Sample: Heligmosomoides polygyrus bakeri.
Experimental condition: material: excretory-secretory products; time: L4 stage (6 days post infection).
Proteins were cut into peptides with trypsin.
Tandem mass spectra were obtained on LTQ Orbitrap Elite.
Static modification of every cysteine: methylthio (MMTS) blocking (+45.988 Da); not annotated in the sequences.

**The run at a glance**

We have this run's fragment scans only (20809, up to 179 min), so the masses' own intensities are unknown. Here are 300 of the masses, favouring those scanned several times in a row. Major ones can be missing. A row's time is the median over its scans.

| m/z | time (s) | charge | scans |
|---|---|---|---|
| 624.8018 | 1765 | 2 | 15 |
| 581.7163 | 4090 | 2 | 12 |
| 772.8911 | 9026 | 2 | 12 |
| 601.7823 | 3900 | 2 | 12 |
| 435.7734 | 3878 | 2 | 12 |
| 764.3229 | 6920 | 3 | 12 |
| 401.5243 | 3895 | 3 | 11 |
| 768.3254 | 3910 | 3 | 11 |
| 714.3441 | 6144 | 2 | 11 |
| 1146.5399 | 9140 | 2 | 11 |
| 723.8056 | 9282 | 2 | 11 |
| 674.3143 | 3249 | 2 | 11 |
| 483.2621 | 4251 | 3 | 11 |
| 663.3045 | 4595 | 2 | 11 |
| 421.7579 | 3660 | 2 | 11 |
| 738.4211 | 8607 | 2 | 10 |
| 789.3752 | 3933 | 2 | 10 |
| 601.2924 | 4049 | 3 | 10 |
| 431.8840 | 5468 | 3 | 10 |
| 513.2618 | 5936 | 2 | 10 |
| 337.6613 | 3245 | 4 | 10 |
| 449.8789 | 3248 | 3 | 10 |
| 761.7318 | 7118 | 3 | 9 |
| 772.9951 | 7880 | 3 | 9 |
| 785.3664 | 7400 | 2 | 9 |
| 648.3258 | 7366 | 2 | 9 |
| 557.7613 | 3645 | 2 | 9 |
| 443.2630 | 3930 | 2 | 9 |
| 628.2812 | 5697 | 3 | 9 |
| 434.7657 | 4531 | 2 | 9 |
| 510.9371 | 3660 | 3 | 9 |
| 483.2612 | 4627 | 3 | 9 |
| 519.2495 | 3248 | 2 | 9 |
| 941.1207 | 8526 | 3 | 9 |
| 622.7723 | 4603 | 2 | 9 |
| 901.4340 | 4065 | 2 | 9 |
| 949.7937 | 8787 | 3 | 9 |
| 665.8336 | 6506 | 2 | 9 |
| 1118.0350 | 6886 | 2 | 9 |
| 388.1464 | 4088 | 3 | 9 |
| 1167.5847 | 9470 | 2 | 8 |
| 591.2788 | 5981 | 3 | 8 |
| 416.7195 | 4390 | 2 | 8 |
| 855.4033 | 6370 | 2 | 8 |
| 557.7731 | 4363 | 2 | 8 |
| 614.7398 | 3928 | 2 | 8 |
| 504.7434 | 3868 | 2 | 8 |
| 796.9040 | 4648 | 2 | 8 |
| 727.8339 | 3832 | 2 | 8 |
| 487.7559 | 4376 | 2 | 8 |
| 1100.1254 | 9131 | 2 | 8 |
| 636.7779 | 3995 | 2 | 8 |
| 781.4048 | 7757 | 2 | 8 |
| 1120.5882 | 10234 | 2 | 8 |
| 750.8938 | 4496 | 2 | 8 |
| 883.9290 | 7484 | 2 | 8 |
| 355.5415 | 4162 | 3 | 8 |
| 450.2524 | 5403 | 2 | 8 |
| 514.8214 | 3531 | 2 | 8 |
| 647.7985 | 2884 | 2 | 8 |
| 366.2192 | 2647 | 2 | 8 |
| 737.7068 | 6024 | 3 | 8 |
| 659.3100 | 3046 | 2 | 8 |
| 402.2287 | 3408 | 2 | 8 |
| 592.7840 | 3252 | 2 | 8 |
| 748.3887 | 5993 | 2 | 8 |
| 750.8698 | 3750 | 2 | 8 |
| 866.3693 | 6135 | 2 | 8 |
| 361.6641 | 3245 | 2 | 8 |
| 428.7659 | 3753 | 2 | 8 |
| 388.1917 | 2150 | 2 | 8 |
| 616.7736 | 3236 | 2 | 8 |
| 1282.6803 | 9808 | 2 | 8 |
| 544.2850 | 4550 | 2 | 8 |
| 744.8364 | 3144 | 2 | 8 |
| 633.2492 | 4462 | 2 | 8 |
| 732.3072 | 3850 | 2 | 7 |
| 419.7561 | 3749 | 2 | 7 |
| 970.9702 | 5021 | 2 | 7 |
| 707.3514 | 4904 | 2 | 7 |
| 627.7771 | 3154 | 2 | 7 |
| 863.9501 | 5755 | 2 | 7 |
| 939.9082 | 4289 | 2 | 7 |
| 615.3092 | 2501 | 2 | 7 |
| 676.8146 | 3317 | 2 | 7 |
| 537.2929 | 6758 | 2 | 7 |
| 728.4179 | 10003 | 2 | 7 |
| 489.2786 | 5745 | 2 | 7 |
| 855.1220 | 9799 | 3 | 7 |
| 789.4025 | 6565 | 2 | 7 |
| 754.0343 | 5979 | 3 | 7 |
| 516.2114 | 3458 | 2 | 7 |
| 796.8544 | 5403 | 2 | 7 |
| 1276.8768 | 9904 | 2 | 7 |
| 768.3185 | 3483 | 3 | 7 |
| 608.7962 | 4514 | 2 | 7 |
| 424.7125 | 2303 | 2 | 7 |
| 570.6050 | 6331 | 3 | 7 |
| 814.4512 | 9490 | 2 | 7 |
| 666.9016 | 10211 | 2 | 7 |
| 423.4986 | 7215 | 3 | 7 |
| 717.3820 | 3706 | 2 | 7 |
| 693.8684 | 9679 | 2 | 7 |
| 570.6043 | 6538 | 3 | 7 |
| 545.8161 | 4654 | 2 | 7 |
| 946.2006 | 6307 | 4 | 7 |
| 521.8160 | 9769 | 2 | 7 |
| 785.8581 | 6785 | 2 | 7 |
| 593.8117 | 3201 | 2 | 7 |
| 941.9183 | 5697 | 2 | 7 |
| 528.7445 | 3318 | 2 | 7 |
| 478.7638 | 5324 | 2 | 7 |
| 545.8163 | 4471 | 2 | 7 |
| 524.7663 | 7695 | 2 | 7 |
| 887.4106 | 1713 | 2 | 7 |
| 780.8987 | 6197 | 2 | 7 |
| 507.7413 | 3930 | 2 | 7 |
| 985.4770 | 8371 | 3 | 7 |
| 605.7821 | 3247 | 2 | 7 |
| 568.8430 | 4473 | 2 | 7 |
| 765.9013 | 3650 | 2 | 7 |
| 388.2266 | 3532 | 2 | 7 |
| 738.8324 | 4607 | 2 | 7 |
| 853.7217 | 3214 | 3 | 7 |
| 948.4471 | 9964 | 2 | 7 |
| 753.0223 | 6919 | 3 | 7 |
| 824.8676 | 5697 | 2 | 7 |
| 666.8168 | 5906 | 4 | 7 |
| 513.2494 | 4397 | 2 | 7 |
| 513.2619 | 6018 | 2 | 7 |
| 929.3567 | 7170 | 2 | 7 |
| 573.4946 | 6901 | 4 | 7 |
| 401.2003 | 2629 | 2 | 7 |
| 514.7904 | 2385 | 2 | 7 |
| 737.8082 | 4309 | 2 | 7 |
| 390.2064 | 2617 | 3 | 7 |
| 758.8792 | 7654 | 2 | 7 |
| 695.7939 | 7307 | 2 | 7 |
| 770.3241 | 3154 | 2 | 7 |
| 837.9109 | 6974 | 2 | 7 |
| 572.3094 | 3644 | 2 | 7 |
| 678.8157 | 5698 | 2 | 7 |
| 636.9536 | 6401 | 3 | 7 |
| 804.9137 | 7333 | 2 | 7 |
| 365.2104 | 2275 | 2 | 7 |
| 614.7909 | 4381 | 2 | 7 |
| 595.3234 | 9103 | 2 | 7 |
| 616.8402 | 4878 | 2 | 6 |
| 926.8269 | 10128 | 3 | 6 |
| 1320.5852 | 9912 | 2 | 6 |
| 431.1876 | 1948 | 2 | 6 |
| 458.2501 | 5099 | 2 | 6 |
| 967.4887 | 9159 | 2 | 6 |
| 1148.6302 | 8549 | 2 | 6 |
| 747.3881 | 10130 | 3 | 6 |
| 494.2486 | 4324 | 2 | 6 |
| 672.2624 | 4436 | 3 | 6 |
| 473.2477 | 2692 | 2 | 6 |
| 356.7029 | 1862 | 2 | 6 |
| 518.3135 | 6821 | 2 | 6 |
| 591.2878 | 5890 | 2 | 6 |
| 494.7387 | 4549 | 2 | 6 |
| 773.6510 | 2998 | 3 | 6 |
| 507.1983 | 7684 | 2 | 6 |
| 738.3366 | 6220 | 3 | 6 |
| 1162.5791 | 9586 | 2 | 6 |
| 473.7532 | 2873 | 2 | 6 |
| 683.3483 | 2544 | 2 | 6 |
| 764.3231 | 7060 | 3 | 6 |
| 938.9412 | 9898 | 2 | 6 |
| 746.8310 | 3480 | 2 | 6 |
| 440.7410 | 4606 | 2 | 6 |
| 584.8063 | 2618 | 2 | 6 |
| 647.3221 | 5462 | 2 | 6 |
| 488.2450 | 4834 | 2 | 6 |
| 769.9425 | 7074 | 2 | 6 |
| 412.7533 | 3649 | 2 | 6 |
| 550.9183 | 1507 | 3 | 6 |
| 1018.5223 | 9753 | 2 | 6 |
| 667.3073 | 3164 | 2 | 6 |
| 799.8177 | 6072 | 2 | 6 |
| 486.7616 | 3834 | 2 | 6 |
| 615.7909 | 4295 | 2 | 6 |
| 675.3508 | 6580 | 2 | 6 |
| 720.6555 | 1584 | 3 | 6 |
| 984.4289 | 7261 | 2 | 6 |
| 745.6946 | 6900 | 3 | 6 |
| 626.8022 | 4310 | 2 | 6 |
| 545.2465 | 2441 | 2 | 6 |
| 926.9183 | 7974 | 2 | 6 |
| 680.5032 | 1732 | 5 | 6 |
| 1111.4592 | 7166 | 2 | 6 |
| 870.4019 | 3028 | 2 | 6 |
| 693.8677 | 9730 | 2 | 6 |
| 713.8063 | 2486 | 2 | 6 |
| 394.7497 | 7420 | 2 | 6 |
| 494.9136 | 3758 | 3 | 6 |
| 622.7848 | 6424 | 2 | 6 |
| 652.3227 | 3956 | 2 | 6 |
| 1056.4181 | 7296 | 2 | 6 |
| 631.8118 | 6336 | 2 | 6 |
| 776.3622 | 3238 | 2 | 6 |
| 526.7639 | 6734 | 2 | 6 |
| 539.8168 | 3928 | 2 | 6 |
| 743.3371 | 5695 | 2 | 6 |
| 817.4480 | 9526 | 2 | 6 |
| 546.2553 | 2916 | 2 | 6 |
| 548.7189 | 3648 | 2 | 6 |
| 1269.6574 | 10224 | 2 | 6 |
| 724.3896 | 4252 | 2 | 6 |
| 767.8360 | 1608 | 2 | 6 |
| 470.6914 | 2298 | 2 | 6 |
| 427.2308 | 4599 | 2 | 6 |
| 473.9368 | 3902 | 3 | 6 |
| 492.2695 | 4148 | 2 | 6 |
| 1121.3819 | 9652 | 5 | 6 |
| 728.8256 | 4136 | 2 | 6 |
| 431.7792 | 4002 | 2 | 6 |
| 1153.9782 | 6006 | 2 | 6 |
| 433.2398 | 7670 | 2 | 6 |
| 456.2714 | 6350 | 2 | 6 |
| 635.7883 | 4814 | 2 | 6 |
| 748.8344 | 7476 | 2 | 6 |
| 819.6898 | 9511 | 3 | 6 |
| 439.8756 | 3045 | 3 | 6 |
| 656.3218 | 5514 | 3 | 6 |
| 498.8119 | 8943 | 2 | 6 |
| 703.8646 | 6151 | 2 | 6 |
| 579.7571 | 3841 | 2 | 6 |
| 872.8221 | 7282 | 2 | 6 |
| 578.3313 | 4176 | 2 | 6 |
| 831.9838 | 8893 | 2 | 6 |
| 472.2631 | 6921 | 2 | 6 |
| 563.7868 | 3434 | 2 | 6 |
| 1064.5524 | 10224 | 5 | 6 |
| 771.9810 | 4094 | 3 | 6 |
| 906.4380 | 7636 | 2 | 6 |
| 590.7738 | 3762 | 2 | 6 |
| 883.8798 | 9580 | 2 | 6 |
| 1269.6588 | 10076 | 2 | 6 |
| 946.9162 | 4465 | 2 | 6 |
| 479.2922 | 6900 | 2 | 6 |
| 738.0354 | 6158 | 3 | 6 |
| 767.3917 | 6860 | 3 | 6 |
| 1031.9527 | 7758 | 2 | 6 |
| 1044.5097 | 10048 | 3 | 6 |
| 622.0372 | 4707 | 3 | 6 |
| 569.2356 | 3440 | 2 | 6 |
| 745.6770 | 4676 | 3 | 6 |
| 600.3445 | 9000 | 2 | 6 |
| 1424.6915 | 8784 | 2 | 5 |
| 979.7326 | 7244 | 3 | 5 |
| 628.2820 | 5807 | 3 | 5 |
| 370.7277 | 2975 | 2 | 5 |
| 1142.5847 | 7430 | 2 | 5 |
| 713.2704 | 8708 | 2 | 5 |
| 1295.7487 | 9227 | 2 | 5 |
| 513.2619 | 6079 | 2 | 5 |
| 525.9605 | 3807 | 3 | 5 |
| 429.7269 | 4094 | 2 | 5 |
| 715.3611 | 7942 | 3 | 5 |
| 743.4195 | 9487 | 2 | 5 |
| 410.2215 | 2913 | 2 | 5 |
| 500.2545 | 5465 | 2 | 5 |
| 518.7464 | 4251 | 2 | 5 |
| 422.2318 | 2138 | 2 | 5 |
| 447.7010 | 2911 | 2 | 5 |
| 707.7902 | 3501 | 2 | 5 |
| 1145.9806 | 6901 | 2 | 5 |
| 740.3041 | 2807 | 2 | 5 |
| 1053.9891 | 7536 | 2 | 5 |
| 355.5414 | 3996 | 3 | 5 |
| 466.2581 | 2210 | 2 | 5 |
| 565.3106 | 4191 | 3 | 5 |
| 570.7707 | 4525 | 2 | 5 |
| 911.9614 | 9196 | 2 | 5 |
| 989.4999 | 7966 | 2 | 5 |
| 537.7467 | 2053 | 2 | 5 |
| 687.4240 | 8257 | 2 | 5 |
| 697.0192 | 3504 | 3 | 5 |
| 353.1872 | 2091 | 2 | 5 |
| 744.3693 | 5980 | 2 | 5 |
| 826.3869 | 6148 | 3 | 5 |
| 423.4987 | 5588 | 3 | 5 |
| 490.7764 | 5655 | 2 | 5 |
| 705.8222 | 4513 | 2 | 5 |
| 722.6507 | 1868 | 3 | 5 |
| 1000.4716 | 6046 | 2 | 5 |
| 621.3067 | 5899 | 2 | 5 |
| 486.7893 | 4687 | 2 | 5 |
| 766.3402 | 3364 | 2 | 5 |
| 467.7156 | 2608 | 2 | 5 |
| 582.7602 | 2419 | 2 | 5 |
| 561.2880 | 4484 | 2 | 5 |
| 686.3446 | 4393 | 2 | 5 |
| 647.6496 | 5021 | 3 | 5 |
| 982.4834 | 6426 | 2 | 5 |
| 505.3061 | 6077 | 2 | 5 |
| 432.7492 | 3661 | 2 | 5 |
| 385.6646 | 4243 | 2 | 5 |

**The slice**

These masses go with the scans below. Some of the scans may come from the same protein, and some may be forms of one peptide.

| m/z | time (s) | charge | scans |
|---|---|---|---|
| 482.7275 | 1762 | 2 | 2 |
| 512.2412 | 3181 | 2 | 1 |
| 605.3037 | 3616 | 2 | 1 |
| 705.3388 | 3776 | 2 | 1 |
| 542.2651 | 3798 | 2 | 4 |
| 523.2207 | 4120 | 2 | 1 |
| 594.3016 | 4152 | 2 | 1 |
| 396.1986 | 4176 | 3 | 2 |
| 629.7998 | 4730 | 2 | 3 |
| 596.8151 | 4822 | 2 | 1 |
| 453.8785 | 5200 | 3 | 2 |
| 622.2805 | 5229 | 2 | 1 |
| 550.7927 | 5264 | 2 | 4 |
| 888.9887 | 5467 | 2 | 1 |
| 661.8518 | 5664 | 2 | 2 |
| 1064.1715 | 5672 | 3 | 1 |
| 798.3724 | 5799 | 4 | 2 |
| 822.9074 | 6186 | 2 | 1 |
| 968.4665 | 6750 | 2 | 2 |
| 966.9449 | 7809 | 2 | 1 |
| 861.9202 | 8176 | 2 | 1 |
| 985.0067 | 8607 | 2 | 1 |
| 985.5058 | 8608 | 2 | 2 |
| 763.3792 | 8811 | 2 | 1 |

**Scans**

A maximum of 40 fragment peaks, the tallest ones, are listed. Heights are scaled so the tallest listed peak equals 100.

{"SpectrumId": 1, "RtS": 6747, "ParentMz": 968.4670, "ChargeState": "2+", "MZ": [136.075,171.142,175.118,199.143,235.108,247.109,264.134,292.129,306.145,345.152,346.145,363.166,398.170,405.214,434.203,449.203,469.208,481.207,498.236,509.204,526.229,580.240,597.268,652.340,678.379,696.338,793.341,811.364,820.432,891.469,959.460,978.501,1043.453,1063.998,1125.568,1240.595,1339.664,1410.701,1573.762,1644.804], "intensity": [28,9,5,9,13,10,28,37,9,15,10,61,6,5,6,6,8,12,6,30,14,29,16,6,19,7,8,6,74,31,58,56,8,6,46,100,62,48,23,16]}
Marked peaks: 175.118 = y1; 652.340 = y6; 820.432 = y8; 891.469 = y9; 978.501 = y10; 1125.568 = y11; 1240.595 = y12; 1339.664 = y13; 1410.701 = y14; 1573.762 = y15; 1644.804 = y16; 292.129 = b2; 363.166 = b3; 526.229 = b4; 597.268 = b5; 696.338 = b6; 811.364 = b7; 345.152 = b3-H2O; 509.204 = b4-NH3; 580.240 = b5-NH3; 264.134 = a2; 498.236 = a4; 959.460 = precursor-H2O^2+; 235.108 = internal YA; 306.145 = internal AYA; 398.170 = internal YAY; 405.214 = internal AYAV; 449.203 = internal YAVD; 469.208 = internal YAYA; 136.075 = Y immonium
Candidates, best first:
- QYAYAVDFSAPATASAFR 99%
From: Lysozyme-2 (lys-2, G3C8W2)

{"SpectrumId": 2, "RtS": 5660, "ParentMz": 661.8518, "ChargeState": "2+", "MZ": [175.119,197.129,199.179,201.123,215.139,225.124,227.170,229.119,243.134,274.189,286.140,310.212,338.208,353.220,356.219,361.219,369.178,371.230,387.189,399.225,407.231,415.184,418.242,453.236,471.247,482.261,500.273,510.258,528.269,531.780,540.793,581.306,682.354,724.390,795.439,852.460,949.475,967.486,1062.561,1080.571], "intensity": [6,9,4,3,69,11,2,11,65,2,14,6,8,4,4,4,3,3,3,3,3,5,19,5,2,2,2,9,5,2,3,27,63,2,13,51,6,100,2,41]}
Marked peaks: 175.119 = y1; 274.189 = y2; 361.219 = y3; 418.242 = y4; 581.306 = y5; 682.354 = y6; 795.439 = y7; 852.460 = y8; 967.486 = y9; 1080.571 = y10; 540.793 = y10^2+; 243.134 = b2; 356.219 = b3; 471.247 = b4; 528.269 = b5; 949.475 = y9-H2O; 1062.561 = y10-H2O; 531.780 = y10-H2O^2+; 225.124 = b2-H2O; 338.208 = b3-H2O; 453.236 = b4-H2O; 510.258 = b5-H2O; 724.390 = b7-H2O; 215.139 = a2; 500.273 = a5; 201.123 = internal ID-CO; 229.119 = internal ID; 286.140 = internal IDG; 387.189 = internal DGLT; 399.225 = internal LIDG
Candidates, best first:
- ELIDGLTYGSVR 99%
From: Lysozyme-2 (lys-2, G3C8W2)

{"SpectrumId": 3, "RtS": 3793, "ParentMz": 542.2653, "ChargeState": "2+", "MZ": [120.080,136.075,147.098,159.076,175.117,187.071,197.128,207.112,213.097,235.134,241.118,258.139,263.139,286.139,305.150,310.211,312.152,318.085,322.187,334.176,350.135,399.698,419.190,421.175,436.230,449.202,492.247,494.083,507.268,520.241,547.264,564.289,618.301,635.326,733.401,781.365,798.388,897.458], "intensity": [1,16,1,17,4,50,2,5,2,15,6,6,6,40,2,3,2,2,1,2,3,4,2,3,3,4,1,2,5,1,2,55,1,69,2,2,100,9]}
Marked peaks: 175.117 = y1; 322.187 = y2; 436.230 = y3; 507.268 = y4; 564.289 = y5; 635.326 = y6; 798.388 = y7; 399.698 = y7^2+; 897.458 = y8; 187.071 = b2; 286.139 = b3; 449.202 = b4; 520.241 = b5; 547.264 = y5-NH3; 618.301 = y6-NH3; 781.365 = y7-NH3; 159.076 = a2; 492.247 = a5; 263.139 = internal VY; 334.176 = internal AVY; 120.080 = F immonium; 136.075 = Y immonium
Candidates, best first:
- DAVYAGANFR 99%
From: Enolase (HPBE_LOCUS19274, A0A183GB30)

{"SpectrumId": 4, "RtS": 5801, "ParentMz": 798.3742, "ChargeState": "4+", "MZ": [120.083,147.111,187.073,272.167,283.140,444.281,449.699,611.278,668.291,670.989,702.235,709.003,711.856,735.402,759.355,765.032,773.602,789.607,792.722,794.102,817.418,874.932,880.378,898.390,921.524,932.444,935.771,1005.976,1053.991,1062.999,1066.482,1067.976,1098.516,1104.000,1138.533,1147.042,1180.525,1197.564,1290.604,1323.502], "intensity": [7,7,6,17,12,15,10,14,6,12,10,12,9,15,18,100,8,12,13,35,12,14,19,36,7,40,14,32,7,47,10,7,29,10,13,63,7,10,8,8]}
Marked peaks: 147.111 = y1; 444.281 = y4; 921.524 = y7; 817.418 = y13^2+; 874.932 = y14^2+; 932.444 = y15^2+; 1005.976 = y16^2+; 670.989 = y16^3+; 1062.999 = y17^2+; 709.003 = y17^3+; 1098.516 = y18^2+; 1147.042 = y19^2+; 765.032 = y19^3+; 1197.564 = y20^2+; 1290.604 = y22^2+; 935.771 = y24^3+; 773.602 = y28^4+; 611.278 = b7; 668.291 = b8; 898.390 = b10; 1066.482 = b12; 1180.525 = b13; 1053.991 = y17-H2O^2+; 1138.533 = y19-NH3^2+; 880.378 = b10-H2O; 187.073 = internal GE; 283.140 = internal GPQ; 120.083 = F immonium
Candidates, best first:
- VN(deam)GGGPQGETPANFDDYHAFGHWYKPTVK 90%
- VNGGGPQ(deam)GETPANFDDYHAFGHWYKPTVK 5%
From: Lysozyme-2 (lys-2, G3C8W2)

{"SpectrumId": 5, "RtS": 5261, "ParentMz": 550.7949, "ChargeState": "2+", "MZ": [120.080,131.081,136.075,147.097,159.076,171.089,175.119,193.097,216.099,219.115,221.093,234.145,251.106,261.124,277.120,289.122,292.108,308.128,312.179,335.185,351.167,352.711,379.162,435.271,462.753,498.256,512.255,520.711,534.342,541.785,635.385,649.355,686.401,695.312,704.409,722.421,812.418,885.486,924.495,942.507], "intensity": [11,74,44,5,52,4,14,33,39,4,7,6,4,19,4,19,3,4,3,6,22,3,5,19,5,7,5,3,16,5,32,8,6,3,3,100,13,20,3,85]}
Marked peaks: 175.119 = y1; 435.271 = y3; 534.342 = y4; 635.385 = y5; 722.421 = y6; 885.486 = y7; 942.507 = y8; 159.076 = b2; 216.099 = b3; 379.162 = b4; 704.409 = y6-H2O; 352.711 = y6-H2O^2+; 924.495 = y8-H2O; 462.753 = y8-H2O^2+; 131.081 = a2; 351.167 = a4; 541.785 = precursor-H2O^2+; 193.097 = internal GY-CO; 221.093 = internal GY; 120.080 = F immonium; 136.075 = Y immonium
Candidates, best first:
- SAGYSTVFLR 90%
From: Lysozyme-2 (lys-2, G3C8W2)

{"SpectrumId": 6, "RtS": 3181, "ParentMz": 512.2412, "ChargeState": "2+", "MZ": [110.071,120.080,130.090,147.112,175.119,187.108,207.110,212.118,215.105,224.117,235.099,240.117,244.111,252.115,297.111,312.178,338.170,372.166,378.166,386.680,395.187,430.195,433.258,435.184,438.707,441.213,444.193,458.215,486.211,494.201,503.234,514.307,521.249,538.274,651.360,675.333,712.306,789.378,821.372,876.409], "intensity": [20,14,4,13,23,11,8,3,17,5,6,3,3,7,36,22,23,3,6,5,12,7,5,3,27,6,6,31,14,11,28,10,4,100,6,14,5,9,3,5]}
Marked peaks: 175.119 = y1; 312.178 = y2; 538.274 = y4; 675.333 = y5; 338.170 = y5^2+; 789.378 = y6; 395.187 = y6^2+; 876.409 = y7; 438.707 = y7^2+; 486.211 = b4; 712.306 = b6; 521.249 = y4-NH3; 386.680 = y6-NH3^2+; 430.195 = y7-NH3^2+; 207.110 = a2; 458.215 = a4; 503.234 = precursor-H2O^2+; 110.071 = H immonium; 120.080 = F immonium
Candidates, best first:
- FSNHPEHR 99%
From: GLOBIN domain-containing protein (HPBE_LOCUS15075, A0A183G1J6)

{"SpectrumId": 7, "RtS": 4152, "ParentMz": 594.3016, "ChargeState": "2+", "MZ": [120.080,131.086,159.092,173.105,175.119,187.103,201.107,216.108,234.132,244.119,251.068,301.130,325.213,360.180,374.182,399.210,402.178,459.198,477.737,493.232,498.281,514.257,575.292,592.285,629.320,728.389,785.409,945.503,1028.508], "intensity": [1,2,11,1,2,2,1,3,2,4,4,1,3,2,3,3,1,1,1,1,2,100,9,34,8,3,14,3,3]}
Marked peaks: 175.119 = y1; 399.210 = y3; 498.281 = y4; 629.320 = y5; 728.389 = y6; 785.409 = y7; 1028.508 = y9; 402.178 = b4; 459.198 = b5; 477.737 = y8-NH3^2+; 374.182 = a4; 301.130 = internal GWG; 159.092 = W immonium
Candidates, best first:
- SAGWGVMVSHR selected as M+1 90%
From: Enolase (HPBE_LOCUS19274, A0A183GB30)

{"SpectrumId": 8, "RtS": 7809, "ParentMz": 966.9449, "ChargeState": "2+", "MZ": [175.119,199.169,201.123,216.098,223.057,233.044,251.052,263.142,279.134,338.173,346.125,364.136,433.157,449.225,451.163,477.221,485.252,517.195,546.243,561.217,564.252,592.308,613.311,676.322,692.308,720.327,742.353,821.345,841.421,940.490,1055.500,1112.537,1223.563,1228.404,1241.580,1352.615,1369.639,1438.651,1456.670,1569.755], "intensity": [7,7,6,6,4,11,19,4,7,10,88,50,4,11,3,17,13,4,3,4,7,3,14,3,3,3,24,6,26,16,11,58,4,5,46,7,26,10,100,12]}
Marked peaks: 175.119 = y1; 485.252 = y3; 613.311 = y4; 742.353 = y5; 841.421 = y6; 940.490 = y7; 1112.537 = y9; 1241.580 = y10; 1369.639 = y11; 1456.670 = y12; 1569.755 = y13; 251.052 = b2; 364.136 = b3; 477.221 = b4; 564.252 = b5; 692.308 = b6; 1223.563 = y10-H2O; 1352.615 = y11-NH3; 676.322 = y11-H2O^2+; 1438.651 = y12-H2O; 720.327 = y12-NH3^2+; 233.044 = b2-H2O; 346.125 = b3-H2O; 546.243 = b5-H2O; 223.057 = a2; 449.225 = a4; 201.123 = internal IS; 216.098 = internal SQ
Candidates, best first:
- CTLISQEGDVVEQFYR 99%
From: peptidylprolyl isomerase (HPBE_LOCUS598, A0A183F358)

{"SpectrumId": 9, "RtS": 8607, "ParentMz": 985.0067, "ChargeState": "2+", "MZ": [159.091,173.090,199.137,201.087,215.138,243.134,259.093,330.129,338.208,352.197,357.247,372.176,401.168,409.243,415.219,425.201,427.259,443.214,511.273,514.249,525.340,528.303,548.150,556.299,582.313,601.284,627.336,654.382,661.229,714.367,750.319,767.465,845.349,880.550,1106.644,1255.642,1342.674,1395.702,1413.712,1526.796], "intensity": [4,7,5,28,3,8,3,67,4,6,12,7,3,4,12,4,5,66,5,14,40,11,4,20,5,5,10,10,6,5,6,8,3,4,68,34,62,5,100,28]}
Marked peaks: 357.247 = y3; 525.340 = y5; 654.382 = y6; 767.465 = y7; 880.550 = y8; 1106.644 = y10; 1255.642 = y11; 1342.674 = y12; 1413.712 = y13; 1526.796 = y14; 201.087 = b2; 330.129 = b3; 443.214 = b4; 556.299 = b5; 627.336 = b6; 714.367 = b7; 1395.702 = y13-H2O; 425.201 = b4-H2O; 845.349 = b8-H2O; 173.090 = a2; 415.219 = a4; 528.303 = a5; 215.138 = internal EL-CO; 243.134 = internal EL; 259.093 = internal EE; 372.176 = internal EEL; 427.259 = internal ELIA; 582.313 = internal PEILE
Candidates, best first:
- AEELIASCPEILEPAPLK 99%
From: SCP domain-containing protein (HPBE_LOCUS10934, A0A3P7Z9I3)

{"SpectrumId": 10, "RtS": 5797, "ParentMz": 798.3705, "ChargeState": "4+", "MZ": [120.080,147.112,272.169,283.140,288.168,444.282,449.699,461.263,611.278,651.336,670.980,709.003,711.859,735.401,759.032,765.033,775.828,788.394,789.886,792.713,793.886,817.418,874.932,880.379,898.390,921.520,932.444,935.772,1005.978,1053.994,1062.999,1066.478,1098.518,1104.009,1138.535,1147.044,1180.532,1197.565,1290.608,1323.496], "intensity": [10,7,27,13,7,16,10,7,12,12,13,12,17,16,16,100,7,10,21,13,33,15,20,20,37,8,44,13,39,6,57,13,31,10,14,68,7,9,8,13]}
The same precursor as scan 4 and at about the same time. Recurring here: that scan's y17^2+, y17^3+, y18^2+, y19^2+, y19^3+, y20^2+, y22^2+ and y24^3+.
Marked peaks: 147.112 = y1; 444.282 = y4; 921.520 = y7; 461.263 = y7^2+; 817.418 = y13^2+; 874.932 = y14^2+; 932.444 = y15^2+; 1005.978 = y16^2+; 1062.999 = y17^2+; 709.003 = y17^3+; 1098.518 = y18^2+; 1147.044 = y19^2+; 765.033 = y19^3+; 1197.565 = y20^2+; 1290.608 = y22^2+; 935.772 = y24^3+; 611.278 = b7; 898.390 = b10; 1066.478 = b12; 1180.532 = b13; 1053.994 = y17-H2O^2+; 1138.535 = y19-NH3^2+; 880.379 = b10-H2O; 283.140 = internal GPQ; 120.080 = F immonium
Candidates, best first:
- VN(deam)GGGPQGETPANFDDYHAFGHWYKPTVK 80%
- VNGGGPQ(deam)GETPANFDDYHAFGHWYKPTVK 5%
- other 15%
From: Lysozyme-2 (lys-2, G3C8W2)

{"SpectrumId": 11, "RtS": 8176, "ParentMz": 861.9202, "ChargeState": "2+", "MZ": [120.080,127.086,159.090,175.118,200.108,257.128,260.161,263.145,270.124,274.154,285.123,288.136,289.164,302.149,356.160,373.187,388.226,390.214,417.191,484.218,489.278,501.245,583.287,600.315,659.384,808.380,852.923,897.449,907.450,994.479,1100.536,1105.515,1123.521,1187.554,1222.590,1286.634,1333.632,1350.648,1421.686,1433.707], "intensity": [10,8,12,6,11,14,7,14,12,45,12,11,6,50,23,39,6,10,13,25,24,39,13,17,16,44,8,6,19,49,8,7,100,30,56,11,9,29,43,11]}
Marked peaks: 175.118 = y1; 289.164 = y2; 388.226 = y3; 489.278 = y4; 659.384 = y6; 808.380 = y7; 907.450 = y8; 994.479 = y9; 1123.521 = y10; 1222.590 = y11; 1350.648 = y12; 1421.686 = y13; 302.149 = b2; 373.187 = b3; 501.245 = b4; 600.315 = b5; 1105.515 = y10-H2O; 1333.632 = y12-NH3; 285.123 = b2-NH3; 356.160 = b3-NH3; 484.218 = b4-NH3; 583.287 = b5-NH3; 897.449 = b8-H2O; 127.086 = a1; 274.154 = a2; 120.080 = F immonium
Candidates, best first:
- (+26)-QFAQVESVCGITVNR 70%
- other 30%
From: Lysozyme-2 (lys-2, G3C8W2), if the peptide is right

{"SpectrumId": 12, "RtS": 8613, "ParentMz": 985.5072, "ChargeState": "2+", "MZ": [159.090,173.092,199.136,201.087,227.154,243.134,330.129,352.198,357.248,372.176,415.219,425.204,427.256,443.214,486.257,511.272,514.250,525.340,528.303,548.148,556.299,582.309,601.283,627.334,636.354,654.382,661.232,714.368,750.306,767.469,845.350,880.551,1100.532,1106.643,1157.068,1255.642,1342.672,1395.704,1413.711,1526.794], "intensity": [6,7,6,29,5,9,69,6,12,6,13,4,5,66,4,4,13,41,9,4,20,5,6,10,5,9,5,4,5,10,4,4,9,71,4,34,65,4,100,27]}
Marked peaks: 357.248 = y3; 525.340 = y5; 654.382 = y6; 767.469 = y7; 880.551 = y8; 1106.643 = y10; 1255.642 = y11; 1342.672 = y12; 1413.711 = y13; 1526.794 = y14; 201.087 = b2; 330.129 = b3; 443.214 = b4; 556.299 = b5; 627.334 = b6; 714.368 = b7; 1395.704 = y13-H2O; 425.204 = b4-H2O; 845.350 = b8-H2O; 173.092 = a2; 415.219 = a4; 528.303 = a5; 243.134 = internal EL; 372.176 = internal EEL; 427.256 = internal ELIA; 582.309 = internal PEILE
Candidates, best first:
- AEELIASCPEILEPAPLK selected as M+1 99%
From: SCP domain-containing protein (HPBE_LOCUS10934, A0A3P7Z9I3)

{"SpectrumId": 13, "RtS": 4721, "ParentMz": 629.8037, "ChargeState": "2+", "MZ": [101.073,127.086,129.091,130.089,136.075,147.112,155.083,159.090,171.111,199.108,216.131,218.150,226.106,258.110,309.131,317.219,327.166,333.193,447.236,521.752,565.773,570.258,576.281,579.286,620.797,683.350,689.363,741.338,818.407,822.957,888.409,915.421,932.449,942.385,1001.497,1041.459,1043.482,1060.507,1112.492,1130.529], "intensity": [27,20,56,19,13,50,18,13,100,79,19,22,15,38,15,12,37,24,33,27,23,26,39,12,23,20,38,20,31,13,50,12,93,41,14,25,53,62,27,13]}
Marked peaks: none made
Candidates, best first: unassigned

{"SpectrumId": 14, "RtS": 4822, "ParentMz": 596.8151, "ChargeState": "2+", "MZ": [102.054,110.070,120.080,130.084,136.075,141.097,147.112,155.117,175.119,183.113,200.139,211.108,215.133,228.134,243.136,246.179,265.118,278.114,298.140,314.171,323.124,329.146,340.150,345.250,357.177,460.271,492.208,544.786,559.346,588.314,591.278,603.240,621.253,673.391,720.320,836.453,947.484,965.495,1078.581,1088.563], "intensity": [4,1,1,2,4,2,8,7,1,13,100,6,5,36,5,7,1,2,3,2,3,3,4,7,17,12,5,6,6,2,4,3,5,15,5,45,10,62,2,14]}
Marked peaks: 147.112 = y1; 246.179 = y2; 345.250 = y3; 559.346 = y5; 673.391 = y6; 836.453 = y7; 965.495 = y8; 1078.581 = y9; 228.134 = b2; 357.177 = b3; 947.484 = y8-H2O; 211.108 = b2-NH3; 340.150 = b3-NH3; 200.139 = a2; 243.136 = internal LE; 278.114 = internal YN; 314.171 = internal VDV; 329.146 = internal NVD; 492.208 = internal YNVD; 102.054 = E immonium; 136.075 = Y immonium
Candidates, best first:
- NLEYNVDVVK 99%
From: SCP domain-containing protein (HPBE_LOCUS10934, A0A3P7Z9I3)

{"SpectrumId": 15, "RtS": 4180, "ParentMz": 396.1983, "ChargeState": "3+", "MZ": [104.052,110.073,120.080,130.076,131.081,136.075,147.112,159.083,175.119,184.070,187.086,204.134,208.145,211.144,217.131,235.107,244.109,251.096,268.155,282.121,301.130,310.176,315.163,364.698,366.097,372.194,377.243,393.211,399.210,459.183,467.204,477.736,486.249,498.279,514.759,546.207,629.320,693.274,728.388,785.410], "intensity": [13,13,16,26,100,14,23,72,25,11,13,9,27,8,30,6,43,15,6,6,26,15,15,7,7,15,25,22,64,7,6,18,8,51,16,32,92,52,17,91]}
Marked peaks: 175.119 = y1; 399.210 = y3; 498.279 = y4; 629.320 = y5; 315.163 = y5^2+; 728.388 = y6; 364.698 = y6^2+; 785.410 = y7; 393.211 = y7^2+; 486.249 = y8^2+; 514.759 = y9^2+; 477.736 = y8-NH3^2+; 131.081 = a2; 244.109 = internal GW; 301.130 = internal GWG; 104.052 = M immonium; 110.073 = H immonium
Candidates, best first:
- SAGWGVMVSHR 99%
From: Enolase (HPBE_LOCUS19274, A0A183GB30)

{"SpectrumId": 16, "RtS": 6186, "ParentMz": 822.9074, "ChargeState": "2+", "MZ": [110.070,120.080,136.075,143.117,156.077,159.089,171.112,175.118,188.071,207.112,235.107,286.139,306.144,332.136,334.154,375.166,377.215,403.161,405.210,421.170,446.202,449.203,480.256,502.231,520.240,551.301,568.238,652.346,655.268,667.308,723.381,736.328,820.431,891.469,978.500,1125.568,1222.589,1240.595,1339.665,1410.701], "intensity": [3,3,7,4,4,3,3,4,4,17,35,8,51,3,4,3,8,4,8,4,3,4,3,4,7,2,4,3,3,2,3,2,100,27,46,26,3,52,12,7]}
Relative to scan 1, this peptide measures about 291.12 Da lighter. Recurring here: that scan's y6, y8, y9, y10, y11, y12, y13 and y14. Moved by the same mass: scan 1's b4 to 235.107 (b2 here), b5 to 306.144 (b3 here), b6 to 405.210 (b4 here), b7 to 520.240 (b5 here).
Marked peaks: 175.118 = y1; 480.256 = y4; 652.346 = y6; 723.381 = y7; 820.431 = y8; 891.469 = y9; 978.500 = y10; 1125.568 = y11; 1240.595 = y12; 1339.665 = y13; 1410.701 = y14; 235.107 = b2; 306.144 = b3; 405.210 = b4; 520.240 = b5; 667.308 = b6; 1222.589 = y12-H2O; 502.231 = b5-H2O; 736.328 = b7-H2O; 207.112 = a2; 143.117 = internal AV-CO; 171.112 = internal AV; 286.139 = internal AVD; 421.170 = internal DFSA; 449.203 = internal YAVD; 120.080 = F immonium; 136.075 = Y immonium
Candidates, best first:
- AYAVDFSAPATASAFR 99%
From: Lysozyme-2 (lys-2, G3C8W2)

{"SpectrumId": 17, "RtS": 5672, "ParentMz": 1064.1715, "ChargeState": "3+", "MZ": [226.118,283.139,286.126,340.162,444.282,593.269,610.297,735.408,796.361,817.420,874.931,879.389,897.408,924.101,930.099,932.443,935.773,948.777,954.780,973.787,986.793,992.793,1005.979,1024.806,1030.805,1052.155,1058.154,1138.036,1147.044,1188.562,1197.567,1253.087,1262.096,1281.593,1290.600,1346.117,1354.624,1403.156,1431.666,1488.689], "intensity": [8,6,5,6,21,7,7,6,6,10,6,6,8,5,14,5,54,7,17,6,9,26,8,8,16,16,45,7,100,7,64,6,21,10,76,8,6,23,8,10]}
Marked peaks: 444.282 = y4; 817.420 = y13^2+; 874.931 = y14^2+; 932.443 = y15^2+; 1005.979 = y16^2+; 1147.044 = y19^2+; 1197.567 = y20^2+; 1262.096 = y21^2+; 1290.600 = y22^2+; 1354.624 = y23^2+; 1403.156 = y24^2+; 1431.666 = y25^2+; 973.787 = y26^3+; 1488.689 = y27^2+; 992.793 = y27^3+; 1030.805 = y28^3+; 610.297 = b7; 796.361 = b9; 897.408 = b10; 1138.036 = y19-H2O^2+; 1188.562 = y20-H2O^2+; 1253.087 = y21-H2O^2+; 1281.593 = y22-H2O^2+; 1346.117 = y23-NH3^2+; 593.269 = b7-NH3; 879.389 = b10-H2O; 1058.154 = precursor-NH3^3+; 226.118 = internal PQ; 283.139 = internal GPQ; 340.162 = internal GGPQ
Candidates, best first:
- VNGGGPQGETPANFDDYHAFGHWYKPTVK selected as M+1 90%
From: Lysozyme-2 (lys-2, G3C8W2)

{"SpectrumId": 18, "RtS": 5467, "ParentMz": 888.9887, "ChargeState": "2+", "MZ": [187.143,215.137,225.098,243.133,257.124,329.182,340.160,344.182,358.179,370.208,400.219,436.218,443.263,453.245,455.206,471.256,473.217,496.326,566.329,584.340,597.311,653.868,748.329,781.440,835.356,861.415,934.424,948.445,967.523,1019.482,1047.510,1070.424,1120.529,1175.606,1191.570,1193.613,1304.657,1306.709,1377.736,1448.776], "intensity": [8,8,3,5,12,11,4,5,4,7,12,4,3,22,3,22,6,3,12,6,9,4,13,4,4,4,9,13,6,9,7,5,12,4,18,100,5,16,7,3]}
Marked peaks: 496.326 = y4; 967.523 = y9; 1193.613 = y11; 597.311 = y11^2+; 1306.709 = y12; 1377.736 = y13; 1448.776 = y14; 215.137 = b2; 329.182 = b3; 400.219 = b4; 471.256 = b5; 584.340 = b6; 1175.606 = y11-H2O; 453.245 = b5-H2O; 566.329 = b6-H2O; 187.143 = a2; 443.263 = a5; 257.124 = internal NAA; 370.208 = internal INAA
Candidates, best first:
- TINAALPEGEGDLHVLK 90%
From: ZP domain-containing protein (HPBE_LOCUS6193, A0A3P7Y3L6)

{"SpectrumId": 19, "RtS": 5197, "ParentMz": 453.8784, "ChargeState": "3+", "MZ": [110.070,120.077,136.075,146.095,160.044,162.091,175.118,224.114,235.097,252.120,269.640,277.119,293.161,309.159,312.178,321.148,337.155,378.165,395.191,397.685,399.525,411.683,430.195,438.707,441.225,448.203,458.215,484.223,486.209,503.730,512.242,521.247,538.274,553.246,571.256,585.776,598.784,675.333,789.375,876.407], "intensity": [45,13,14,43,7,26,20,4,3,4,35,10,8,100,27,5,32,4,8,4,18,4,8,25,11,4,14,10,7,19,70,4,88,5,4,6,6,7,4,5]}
Relative to scan 6, this peptide measures about 336.15 Da heavier. The peaks in common include that scan's y1, y2, y4, y5, y6, y6^2+, y7 and y7^2+.
Marked peaks: 175.118 = y1; 312.178 = y2; 441.225 = y3; 538.274 = y4; 269.640 = y4^2+; 675.333 = y5; 789.375 = y6; 395.191 = y6^2+; 876.407 = y7; 438.707 = y7^2+; 512.242 = y8^2+; 585.776 = y9^2+; 337.155 = b2; 484.223 = b3; 571.256 = b4; 411.683 = b6^2+; 521.247 = y4-NH3; 430.195 = y7-NH3^2+; 503.730 = y8-NH3^2+; 553.246 = b4-H2O; 162.091 = a1; 309.159 = a2; 448.203 = precursor-NH3^3+; 486.209 = internal FSNH; 110.070 = H immonium; 136.075 = Y immonium
Candidates, best first:
- (+26)-YFFSNHPEHR 90%
From: GLOBIN domain-containing protein (HPBE_LOCUS15075, A0A183G1J6)

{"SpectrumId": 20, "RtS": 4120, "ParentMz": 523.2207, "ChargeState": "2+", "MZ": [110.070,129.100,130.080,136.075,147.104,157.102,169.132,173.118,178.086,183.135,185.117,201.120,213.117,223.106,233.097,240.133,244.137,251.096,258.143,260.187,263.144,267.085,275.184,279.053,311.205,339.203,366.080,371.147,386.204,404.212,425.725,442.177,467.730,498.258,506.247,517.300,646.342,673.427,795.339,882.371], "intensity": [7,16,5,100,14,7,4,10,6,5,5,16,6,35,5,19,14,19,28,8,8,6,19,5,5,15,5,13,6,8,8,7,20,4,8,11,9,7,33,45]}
Marked peaks: 404.212 = y3; 517.300 = y4; 646.342 = y5; 795.339 = y6; 882.371 = y7; 258.143 = y2-NH3; 386.204 = y3-H2O; 223.106 = a2; 366.080 = internal SCE; 136.075 = Y immonium
Candidates, best first:
- YSCELEQK 99%
From: SCP domain-containing protein (HPBE_LOCUS10934, A0A3P7Z9I3)

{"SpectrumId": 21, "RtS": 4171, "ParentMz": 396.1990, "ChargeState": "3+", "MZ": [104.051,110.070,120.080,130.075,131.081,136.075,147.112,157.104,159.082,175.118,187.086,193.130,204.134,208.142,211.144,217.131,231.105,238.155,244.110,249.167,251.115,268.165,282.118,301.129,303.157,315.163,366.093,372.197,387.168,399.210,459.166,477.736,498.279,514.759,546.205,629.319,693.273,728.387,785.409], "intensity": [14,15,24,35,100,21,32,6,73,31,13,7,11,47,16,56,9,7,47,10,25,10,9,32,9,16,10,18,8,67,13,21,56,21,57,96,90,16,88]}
Same precursor as scan 15 and at about the same time. Shared peaks include scan 15's y1, y3, y4, y5, y5^2+, y6, y7 and y9^2+.
Marked peaks: 175.118 = y1; 399.210 = y3; 498.279 = y4; 629.319 = y5; 315.163 = y5^2+; 728.387 = y6; 785.409 = y7; 514.759 = y9^2+; 477.736 = y8-NH3^2+; 131.081 = a2; 244.110 = internal GW; 301.129 = internal GWG; 104.051 = M immonium; 110.070 = H immonium
Candidates, best first:
- SAGWGVMVSHR 99%
From: Enolase (HPBE_LOCUS19274, A0A183GB30)

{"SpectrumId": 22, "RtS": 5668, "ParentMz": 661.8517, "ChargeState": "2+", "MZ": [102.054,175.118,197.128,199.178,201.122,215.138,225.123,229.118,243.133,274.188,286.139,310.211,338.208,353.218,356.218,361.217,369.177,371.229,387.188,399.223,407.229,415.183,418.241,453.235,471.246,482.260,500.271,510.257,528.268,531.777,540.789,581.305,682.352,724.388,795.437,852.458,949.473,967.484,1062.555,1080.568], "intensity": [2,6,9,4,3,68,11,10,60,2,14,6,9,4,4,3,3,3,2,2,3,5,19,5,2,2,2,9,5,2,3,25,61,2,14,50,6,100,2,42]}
Same precursor as scan 2 and at about the same time. Recurring here: scan 2's y4, y5, y6, y7, y8, y9, y10 and y10^2+.
Marked peaks: 175.118 = y1; 274.188 = y2; 361.217 = y3; 418.241 = y4; 581.305 = y5; 682.352 = y6; 795.437 = y7; 852.458 = y8; 967.484 = y9; 1080.568 = y10; 540.789 = y10^2+; 243.133 = b2; 356.218 = b3; 471.246 = b4; 528.268 = b5; 949.473 = y9-H2O; 1062.555 = y10-H2O; 531.777 = y10-H2O^2+; 225.123 = b2-H2O; 338.208 = b3-H2O; 453.235 = b4-H2O; 510.257 = b5-H2O; 724.388 = b7-H2O; 102.054 = a1; 215.138 = a2; 500.271 = a5; 201.122 = internal ID-CO; 229.118 = internal ID; 286.139 = internal IDG; 387.188 = internal DGLT; 399.223 = internal LIDG
Candidates, best first:
- ELIDGLTYGSVR 99%
From: Lysozyme-2 (lys-2, G3C8W2)

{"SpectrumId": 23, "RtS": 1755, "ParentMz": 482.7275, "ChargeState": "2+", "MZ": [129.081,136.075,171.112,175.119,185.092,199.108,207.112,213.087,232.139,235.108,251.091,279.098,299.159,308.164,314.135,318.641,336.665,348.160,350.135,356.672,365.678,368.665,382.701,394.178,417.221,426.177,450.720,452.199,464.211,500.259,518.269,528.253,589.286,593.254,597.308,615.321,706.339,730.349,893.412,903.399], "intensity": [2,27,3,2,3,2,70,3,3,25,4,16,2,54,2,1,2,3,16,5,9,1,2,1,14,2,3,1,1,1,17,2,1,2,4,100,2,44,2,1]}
Marked peaks: 175.119 = y1; 232.139 = y2; 417.221 = y4; 518.269 = y5; 615.321 = y6; 308.164 = y6^2+; 730.349 = y7; 365.678 = y7^2+; 893.412 = y8; 235.108 = b2; 350.135 = b3; 500.259 = y5-H2O; 597.308 = y6-H2O; 299.159 = y6-H2O^2+; 356.672 = y7-H2O^2+; 207.112 = a2; 171.112 = internal PT-CO; 185.092 = internal DP-CO; 199.108 = internal PT; 213.087 = internal DP; 279.098 = internal YD; 314.135 = internal DPT; 136.075 = Y immonium
Candidates, best first:
- AYDPTGQGR 99%
From: Lysozyme-2 (lys-2, G3C8W2)

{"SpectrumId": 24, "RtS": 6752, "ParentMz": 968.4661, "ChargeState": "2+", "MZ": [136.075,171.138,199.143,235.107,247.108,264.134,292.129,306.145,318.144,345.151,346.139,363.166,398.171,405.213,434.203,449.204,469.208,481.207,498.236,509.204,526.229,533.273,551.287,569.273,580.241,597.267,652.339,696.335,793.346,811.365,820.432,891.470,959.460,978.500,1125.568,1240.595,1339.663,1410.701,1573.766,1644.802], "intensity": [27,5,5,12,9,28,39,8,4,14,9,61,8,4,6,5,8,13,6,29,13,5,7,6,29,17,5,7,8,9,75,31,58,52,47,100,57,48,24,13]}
The same precursor as scan 1 and at about the same time. Shared peaks include that scan's y9, y10, y11, y12, y13, y14, y15 and y16.
Marked peaks: 652.339 = y6; 820.432 = y8; 891.470 = y9; 978.500 = y10; 1125.568 = y11; 1240.595 = y12; 1339.663 = y13; 1410.701 = y14; 1573.766 = y15; 1644.802 = y16; 292.129 = b2; 363.166 = b3; 526.229 = b4; 597.267 = b5; 696.335 = b6; 811.365 = b7; 346.139 = b3-NH3; 509.204 = b4-NH3; 580.241 = b5-NH3; 793.346 = b7-H2O; 264.134 = a2; 498.236 = a4; 569.273 = a5; 959.460 = precursor-H2O^2+; 235.107 = internal YA; 306.145 = internal AYA; 398.171 = internal YAY; 405.213 = internal AYAV; 449.204 = internal YAVD; 469.208 = internal YAYA; 136.075 = Y immonium
Candidates, best first:
- QYAYAVDFSAPATASAFR 99%
From: Lysozyme-2 (lys-2, G3C8W2)

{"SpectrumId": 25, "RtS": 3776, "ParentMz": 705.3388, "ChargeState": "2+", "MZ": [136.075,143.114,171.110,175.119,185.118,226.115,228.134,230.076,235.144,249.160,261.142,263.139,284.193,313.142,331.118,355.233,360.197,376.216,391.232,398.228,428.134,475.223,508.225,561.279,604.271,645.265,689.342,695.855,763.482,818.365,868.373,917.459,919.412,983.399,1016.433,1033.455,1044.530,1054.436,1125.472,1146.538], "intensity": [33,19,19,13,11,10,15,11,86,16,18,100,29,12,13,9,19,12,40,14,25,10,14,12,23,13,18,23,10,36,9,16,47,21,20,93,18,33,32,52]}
Marked peaks: 868.373 = y8; 983.399 = y9; 1054.436 = y10; 1125.472 = y11; 171.110 = b2; 284.193 = b3; 355.233 = b4
Candidates, best first:
- GILAADESTGSMEK selected as M+1 80%
- other 20%
From: Fructose-bisphosphate aldolase (HPBE_LOCUS12912, A0A3P7Z267), if the peptide is right

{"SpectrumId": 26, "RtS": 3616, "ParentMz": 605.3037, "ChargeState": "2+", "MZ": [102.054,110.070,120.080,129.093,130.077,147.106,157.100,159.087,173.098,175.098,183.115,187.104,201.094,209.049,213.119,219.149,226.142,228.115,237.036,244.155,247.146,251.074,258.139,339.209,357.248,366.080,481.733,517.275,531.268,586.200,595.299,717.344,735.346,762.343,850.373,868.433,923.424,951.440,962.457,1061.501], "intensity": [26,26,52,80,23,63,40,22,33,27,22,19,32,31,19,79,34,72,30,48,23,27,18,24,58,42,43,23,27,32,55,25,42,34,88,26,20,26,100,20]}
Marked peaks: 762.343 = y6; 962.457 = y8; 481.733 = y8^2+; 531.268 = y9^2+; 247.146 = b2; 219.149 = a2; 102.054 = E immonium; 110.070 = H immonium; 120.080 = F immonium
Candidates, best first:
- FVSLHEAYDK selected as M+1 35%
- other 65%
From: purine-nucleoside phosphorylase (HPBE_LOCUS23247, A0A183GKM8), if the peptide is right

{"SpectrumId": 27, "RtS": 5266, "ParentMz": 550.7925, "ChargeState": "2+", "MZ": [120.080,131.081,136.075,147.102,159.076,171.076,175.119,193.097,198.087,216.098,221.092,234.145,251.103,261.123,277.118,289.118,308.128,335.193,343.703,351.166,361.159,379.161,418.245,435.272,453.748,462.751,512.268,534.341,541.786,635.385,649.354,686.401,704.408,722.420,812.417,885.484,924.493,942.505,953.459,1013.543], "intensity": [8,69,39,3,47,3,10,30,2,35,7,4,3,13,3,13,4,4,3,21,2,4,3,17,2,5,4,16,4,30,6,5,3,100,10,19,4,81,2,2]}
Same precursor as scan 5 and at about the same time. The peaks in common include that scan's b4, y1, y3, y4, y5, y6, y7 and y8.
Marked peaks: 175.119 = y1; 435.272 = y3; 534.341 = y4; 635.385 = y5; 722.420 = y6; 885.484 = y7; 942.505 = y8; 1013.543 = y9; 159.076 = b2; 216.098 = b3; 379.161 = b4; 418.245 = y3-NH3; 704.408 = y6-H2O; 924.493 = y8-H2O; 462.751 = y8-H2O^2+; 198.087 = b3-H2O; 131.081 = a2; 351.166 = a4; 541.786 = precursor-H2O^2+; 193.097 = internal GY-CO; 221.092 = internal GY; 251.103 = internal YS; 120.080 = F immonium; 136.075 = Y immonium
Candidates, best first:
- SAGYSTVFLR 99%
From: Lysozyme-2 (lys-2, G3C8W2)

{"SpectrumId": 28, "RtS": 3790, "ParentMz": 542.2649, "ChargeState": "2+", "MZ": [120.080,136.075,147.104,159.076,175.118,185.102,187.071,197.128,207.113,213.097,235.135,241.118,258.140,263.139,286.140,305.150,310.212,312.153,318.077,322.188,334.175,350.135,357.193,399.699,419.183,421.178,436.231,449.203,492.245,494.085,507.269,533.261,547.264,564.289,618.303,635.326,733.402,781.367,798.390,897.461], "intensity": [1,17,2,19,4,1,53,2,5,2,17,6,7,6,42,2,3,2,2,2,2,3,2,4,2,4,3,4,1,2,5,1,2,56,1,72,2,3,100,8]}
Same precursor as scan 3 and at about the same time. Shared peaks include that scan's y2, y3, y4, y5, y6, y7, y7^2+ and y8.
Marked peaks: 175.118 = y1; 322.188 = y2; 436.231 = y3; 507.269 = y4; 564.289 = y5; 635.326 = y6; 798.390 = y7; 399.699 = y7^2+; 897.461 = y8; 187.071 = b2; 286.140 = b3; 449.203 = b4; 547.264 = y5-NH3; 618.303 = y6-NH3; 781.367 = y7-NH3; 159.076 = a2; 533.261 = precursor-H2O^2+; 263.139 = internal VY; 334.175 = internal AVY; 120.080 = F immonium; 136.075 = Y immonium
Candidates, best first:
- DAVYAGANFR 99%
From: Enolase (HPBE_LOCUS19274, A0A183GB30)

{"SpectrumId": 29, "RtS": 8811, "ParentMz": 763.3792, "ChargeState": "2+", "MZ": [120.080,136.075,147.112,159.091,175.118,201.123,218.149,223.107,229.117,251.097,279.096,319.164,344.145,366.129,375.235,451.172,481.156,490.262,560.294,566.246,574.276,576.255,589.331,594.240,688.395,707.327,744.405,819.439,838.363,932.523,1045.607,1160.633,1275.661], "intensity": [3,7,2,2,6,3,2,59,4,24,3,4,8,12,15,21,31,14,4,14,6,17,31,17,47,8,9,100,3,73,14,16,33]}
Marked peaks: 175.118 = y1; 375.235 = y3; 490.262 = y4; 589.331 = y5; 688.395 = y6; 819.439 = y7; 932.523 = y8; 1045.607 = y9; 1160.633 = y10; 1275.661 = y11; 366.129 = b3; 481.156 = b4; 594.240 = b5; 707.327 = b6; 838.363 = b7; 223.107 = a2; 566.246 = a5; 201.123 = internal SI; 229.117 = internal DL; 279.096 = internal YD; 344.145 = internal DDL; 136.075 = Y immonium
Candidates, best first:
- SYDDLLMVVDSIR 99%
From: purine-nucleoside phosphorylase (HPBE_LOCUS23247, A0A183GKM8)

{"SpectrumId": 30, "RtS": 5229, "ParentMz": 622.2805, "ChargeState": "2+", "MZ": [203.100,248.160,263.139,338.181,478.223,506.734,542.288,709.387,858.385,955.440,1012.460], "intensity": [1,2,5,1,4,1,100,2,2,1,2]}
Marked peaks: 248.160 = y2; 709.387 = y6; 858.385 = y7; 955.440 = y8; 478.223 = y8^2+; 1012.460 = y9; 506.734 = y9^2+; 203.100 = a2
Candidates, best first:
- ETGPCTNFVTK selected as M+1 90%
From: Kunitz/Bovine pancreatic trypsin inhibitor domain protein (HPBE_LOCUS19695, A0A3P8C4N6)

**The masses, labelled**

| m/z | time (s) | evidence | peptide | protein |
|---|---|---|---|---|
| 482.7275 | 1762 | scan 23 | AYDPTGQGR | lys-2 |
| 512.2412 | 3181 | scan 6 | FSNHPEHR | GLOBIN domain-containing protein (A0A183G1J6) |
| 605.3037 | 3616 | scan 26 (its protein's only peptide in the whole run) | FVSLHEAYDK selected as M+1 (only a guess) | purine-nucleoside phosphorylase (A0A183GKM8), if the peptide is right (rests on one peptide) |
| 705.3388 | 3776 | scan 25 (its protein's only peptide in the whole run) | GILAADESTGSMEK selected as M+1 (uncertain) | Fructose-bisphosphate aldolase (A0A3P7Z267), if the peptide is right (rests on one peptide) |
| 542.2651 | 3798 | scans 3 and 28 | DAVYAGANFR | Enolase (A0A183GB30) |
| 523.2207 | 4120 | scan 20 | YSCELEQK | SCP domain-containing protein (A0A3P7Z9I3) |
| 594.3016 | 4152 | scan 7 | SAGWGVMVSHR selected as M+1 | Enolase (A0A183GB30) |
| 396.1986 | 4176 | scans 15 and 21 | SAGWGVMVSHR | Enolase (A0A183GB30) |
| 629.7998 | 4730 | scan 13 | unknown | - |
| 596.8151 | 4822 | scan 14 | NLEYNVDVVK | SCP domain-containing protein (A0A3P7Z9I3) |
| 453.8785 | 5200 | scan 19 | (+26)-YFFSNHPEHR | GLOBIN domain-containing protein (A0A183G1J6) |
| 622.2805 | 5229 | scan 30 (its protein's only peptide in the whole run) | ETGPCTNFVTK selected as M+1 | Kunitz/Bovine pancreatic trypsin inhibitor domain protein (A0A3P8C4N6) (rests on one peptide) |
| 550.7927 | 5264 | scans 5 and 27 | SAGYSTVFLR | lys-2 |
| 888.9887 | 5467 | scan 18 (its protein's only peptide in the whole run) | TINAALPEGEGDLHVLK | ZP domain-containing protein (A0A3P7Y3L6) (rests on one peptide) |
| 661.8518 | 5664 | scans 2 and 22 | ELIDGLTYGSVR | lys-2 |
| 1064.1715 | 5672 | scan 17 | VNGGGPQGETPANFDDYHAFGHWYKPTVK selected as M+1 | lys-2 |
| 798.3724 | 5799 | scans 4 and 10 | VN(deam)GGGPQGETPANFDDYHAFGHWYKPTVK (site uncertain) | lys-2 |
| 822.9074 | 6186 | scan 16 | AYAVDFSAPATASAFR | lys-2 |
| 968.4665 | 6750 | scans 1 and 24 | QYAYAVDFSAPATASAFR | lys-2 |
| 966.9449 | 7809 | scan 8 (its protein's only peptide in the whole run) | CTLISQEGDVVEQFYR | peptidylprolyl isomerase (A0A183F358) (rests on one peptide) |
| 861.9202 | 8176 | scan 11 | (+26)-QFAQVESVCGITVNR (uncertain) | lys-2, if the peptide is right |
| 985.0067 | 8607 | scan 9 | AEELIASCPEILEPAPLK | SCP domain-containing protein (A0A3P7Z9I3) |
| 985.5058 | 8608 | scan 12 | AEELIASCPEILEPAPLK selected as M+1 | SCP domain-containing protein (A0A3P7Z9I3) |
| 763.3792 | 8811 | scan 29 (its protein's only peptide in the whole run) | SYDDLLMVVDSIR | purine-nucleoside phosphorylase (A0A183GKM8) (rests on one peptide) |

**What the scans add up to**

- Scans 1, 2, 4, 5, 10, 16, 17, 22, 23, 24 and 27: 6 peptides of Lysozyme-2 (lys-2, G3C8W2). These scans cover residues 27-44, 48-66, 105-116 and 183-211 of its 268 residues. Scan 11 may belong here too.
- Scans 3, 7, 15, 21 and 28: 2 peptides of Enolase (HPBE_LOCUS19274, A0A183GB30). These scans cover residues 332-342 and 390-399 of its 402 residues.
- Scans 6 and 19: 2 peptides of GLOBIN domain-containing protein (HPBE_LOCUS15075, A0A183G1J6). These scans cover residues 53-62 of its 176 residues.
- Scans 9, 12, 14 and 20: 3 peptides of SCP domain-containing protein (HPBE_LOCUS10934, A0A3P7Z9I3). These scans cover residues 45-80 of its 150 residues.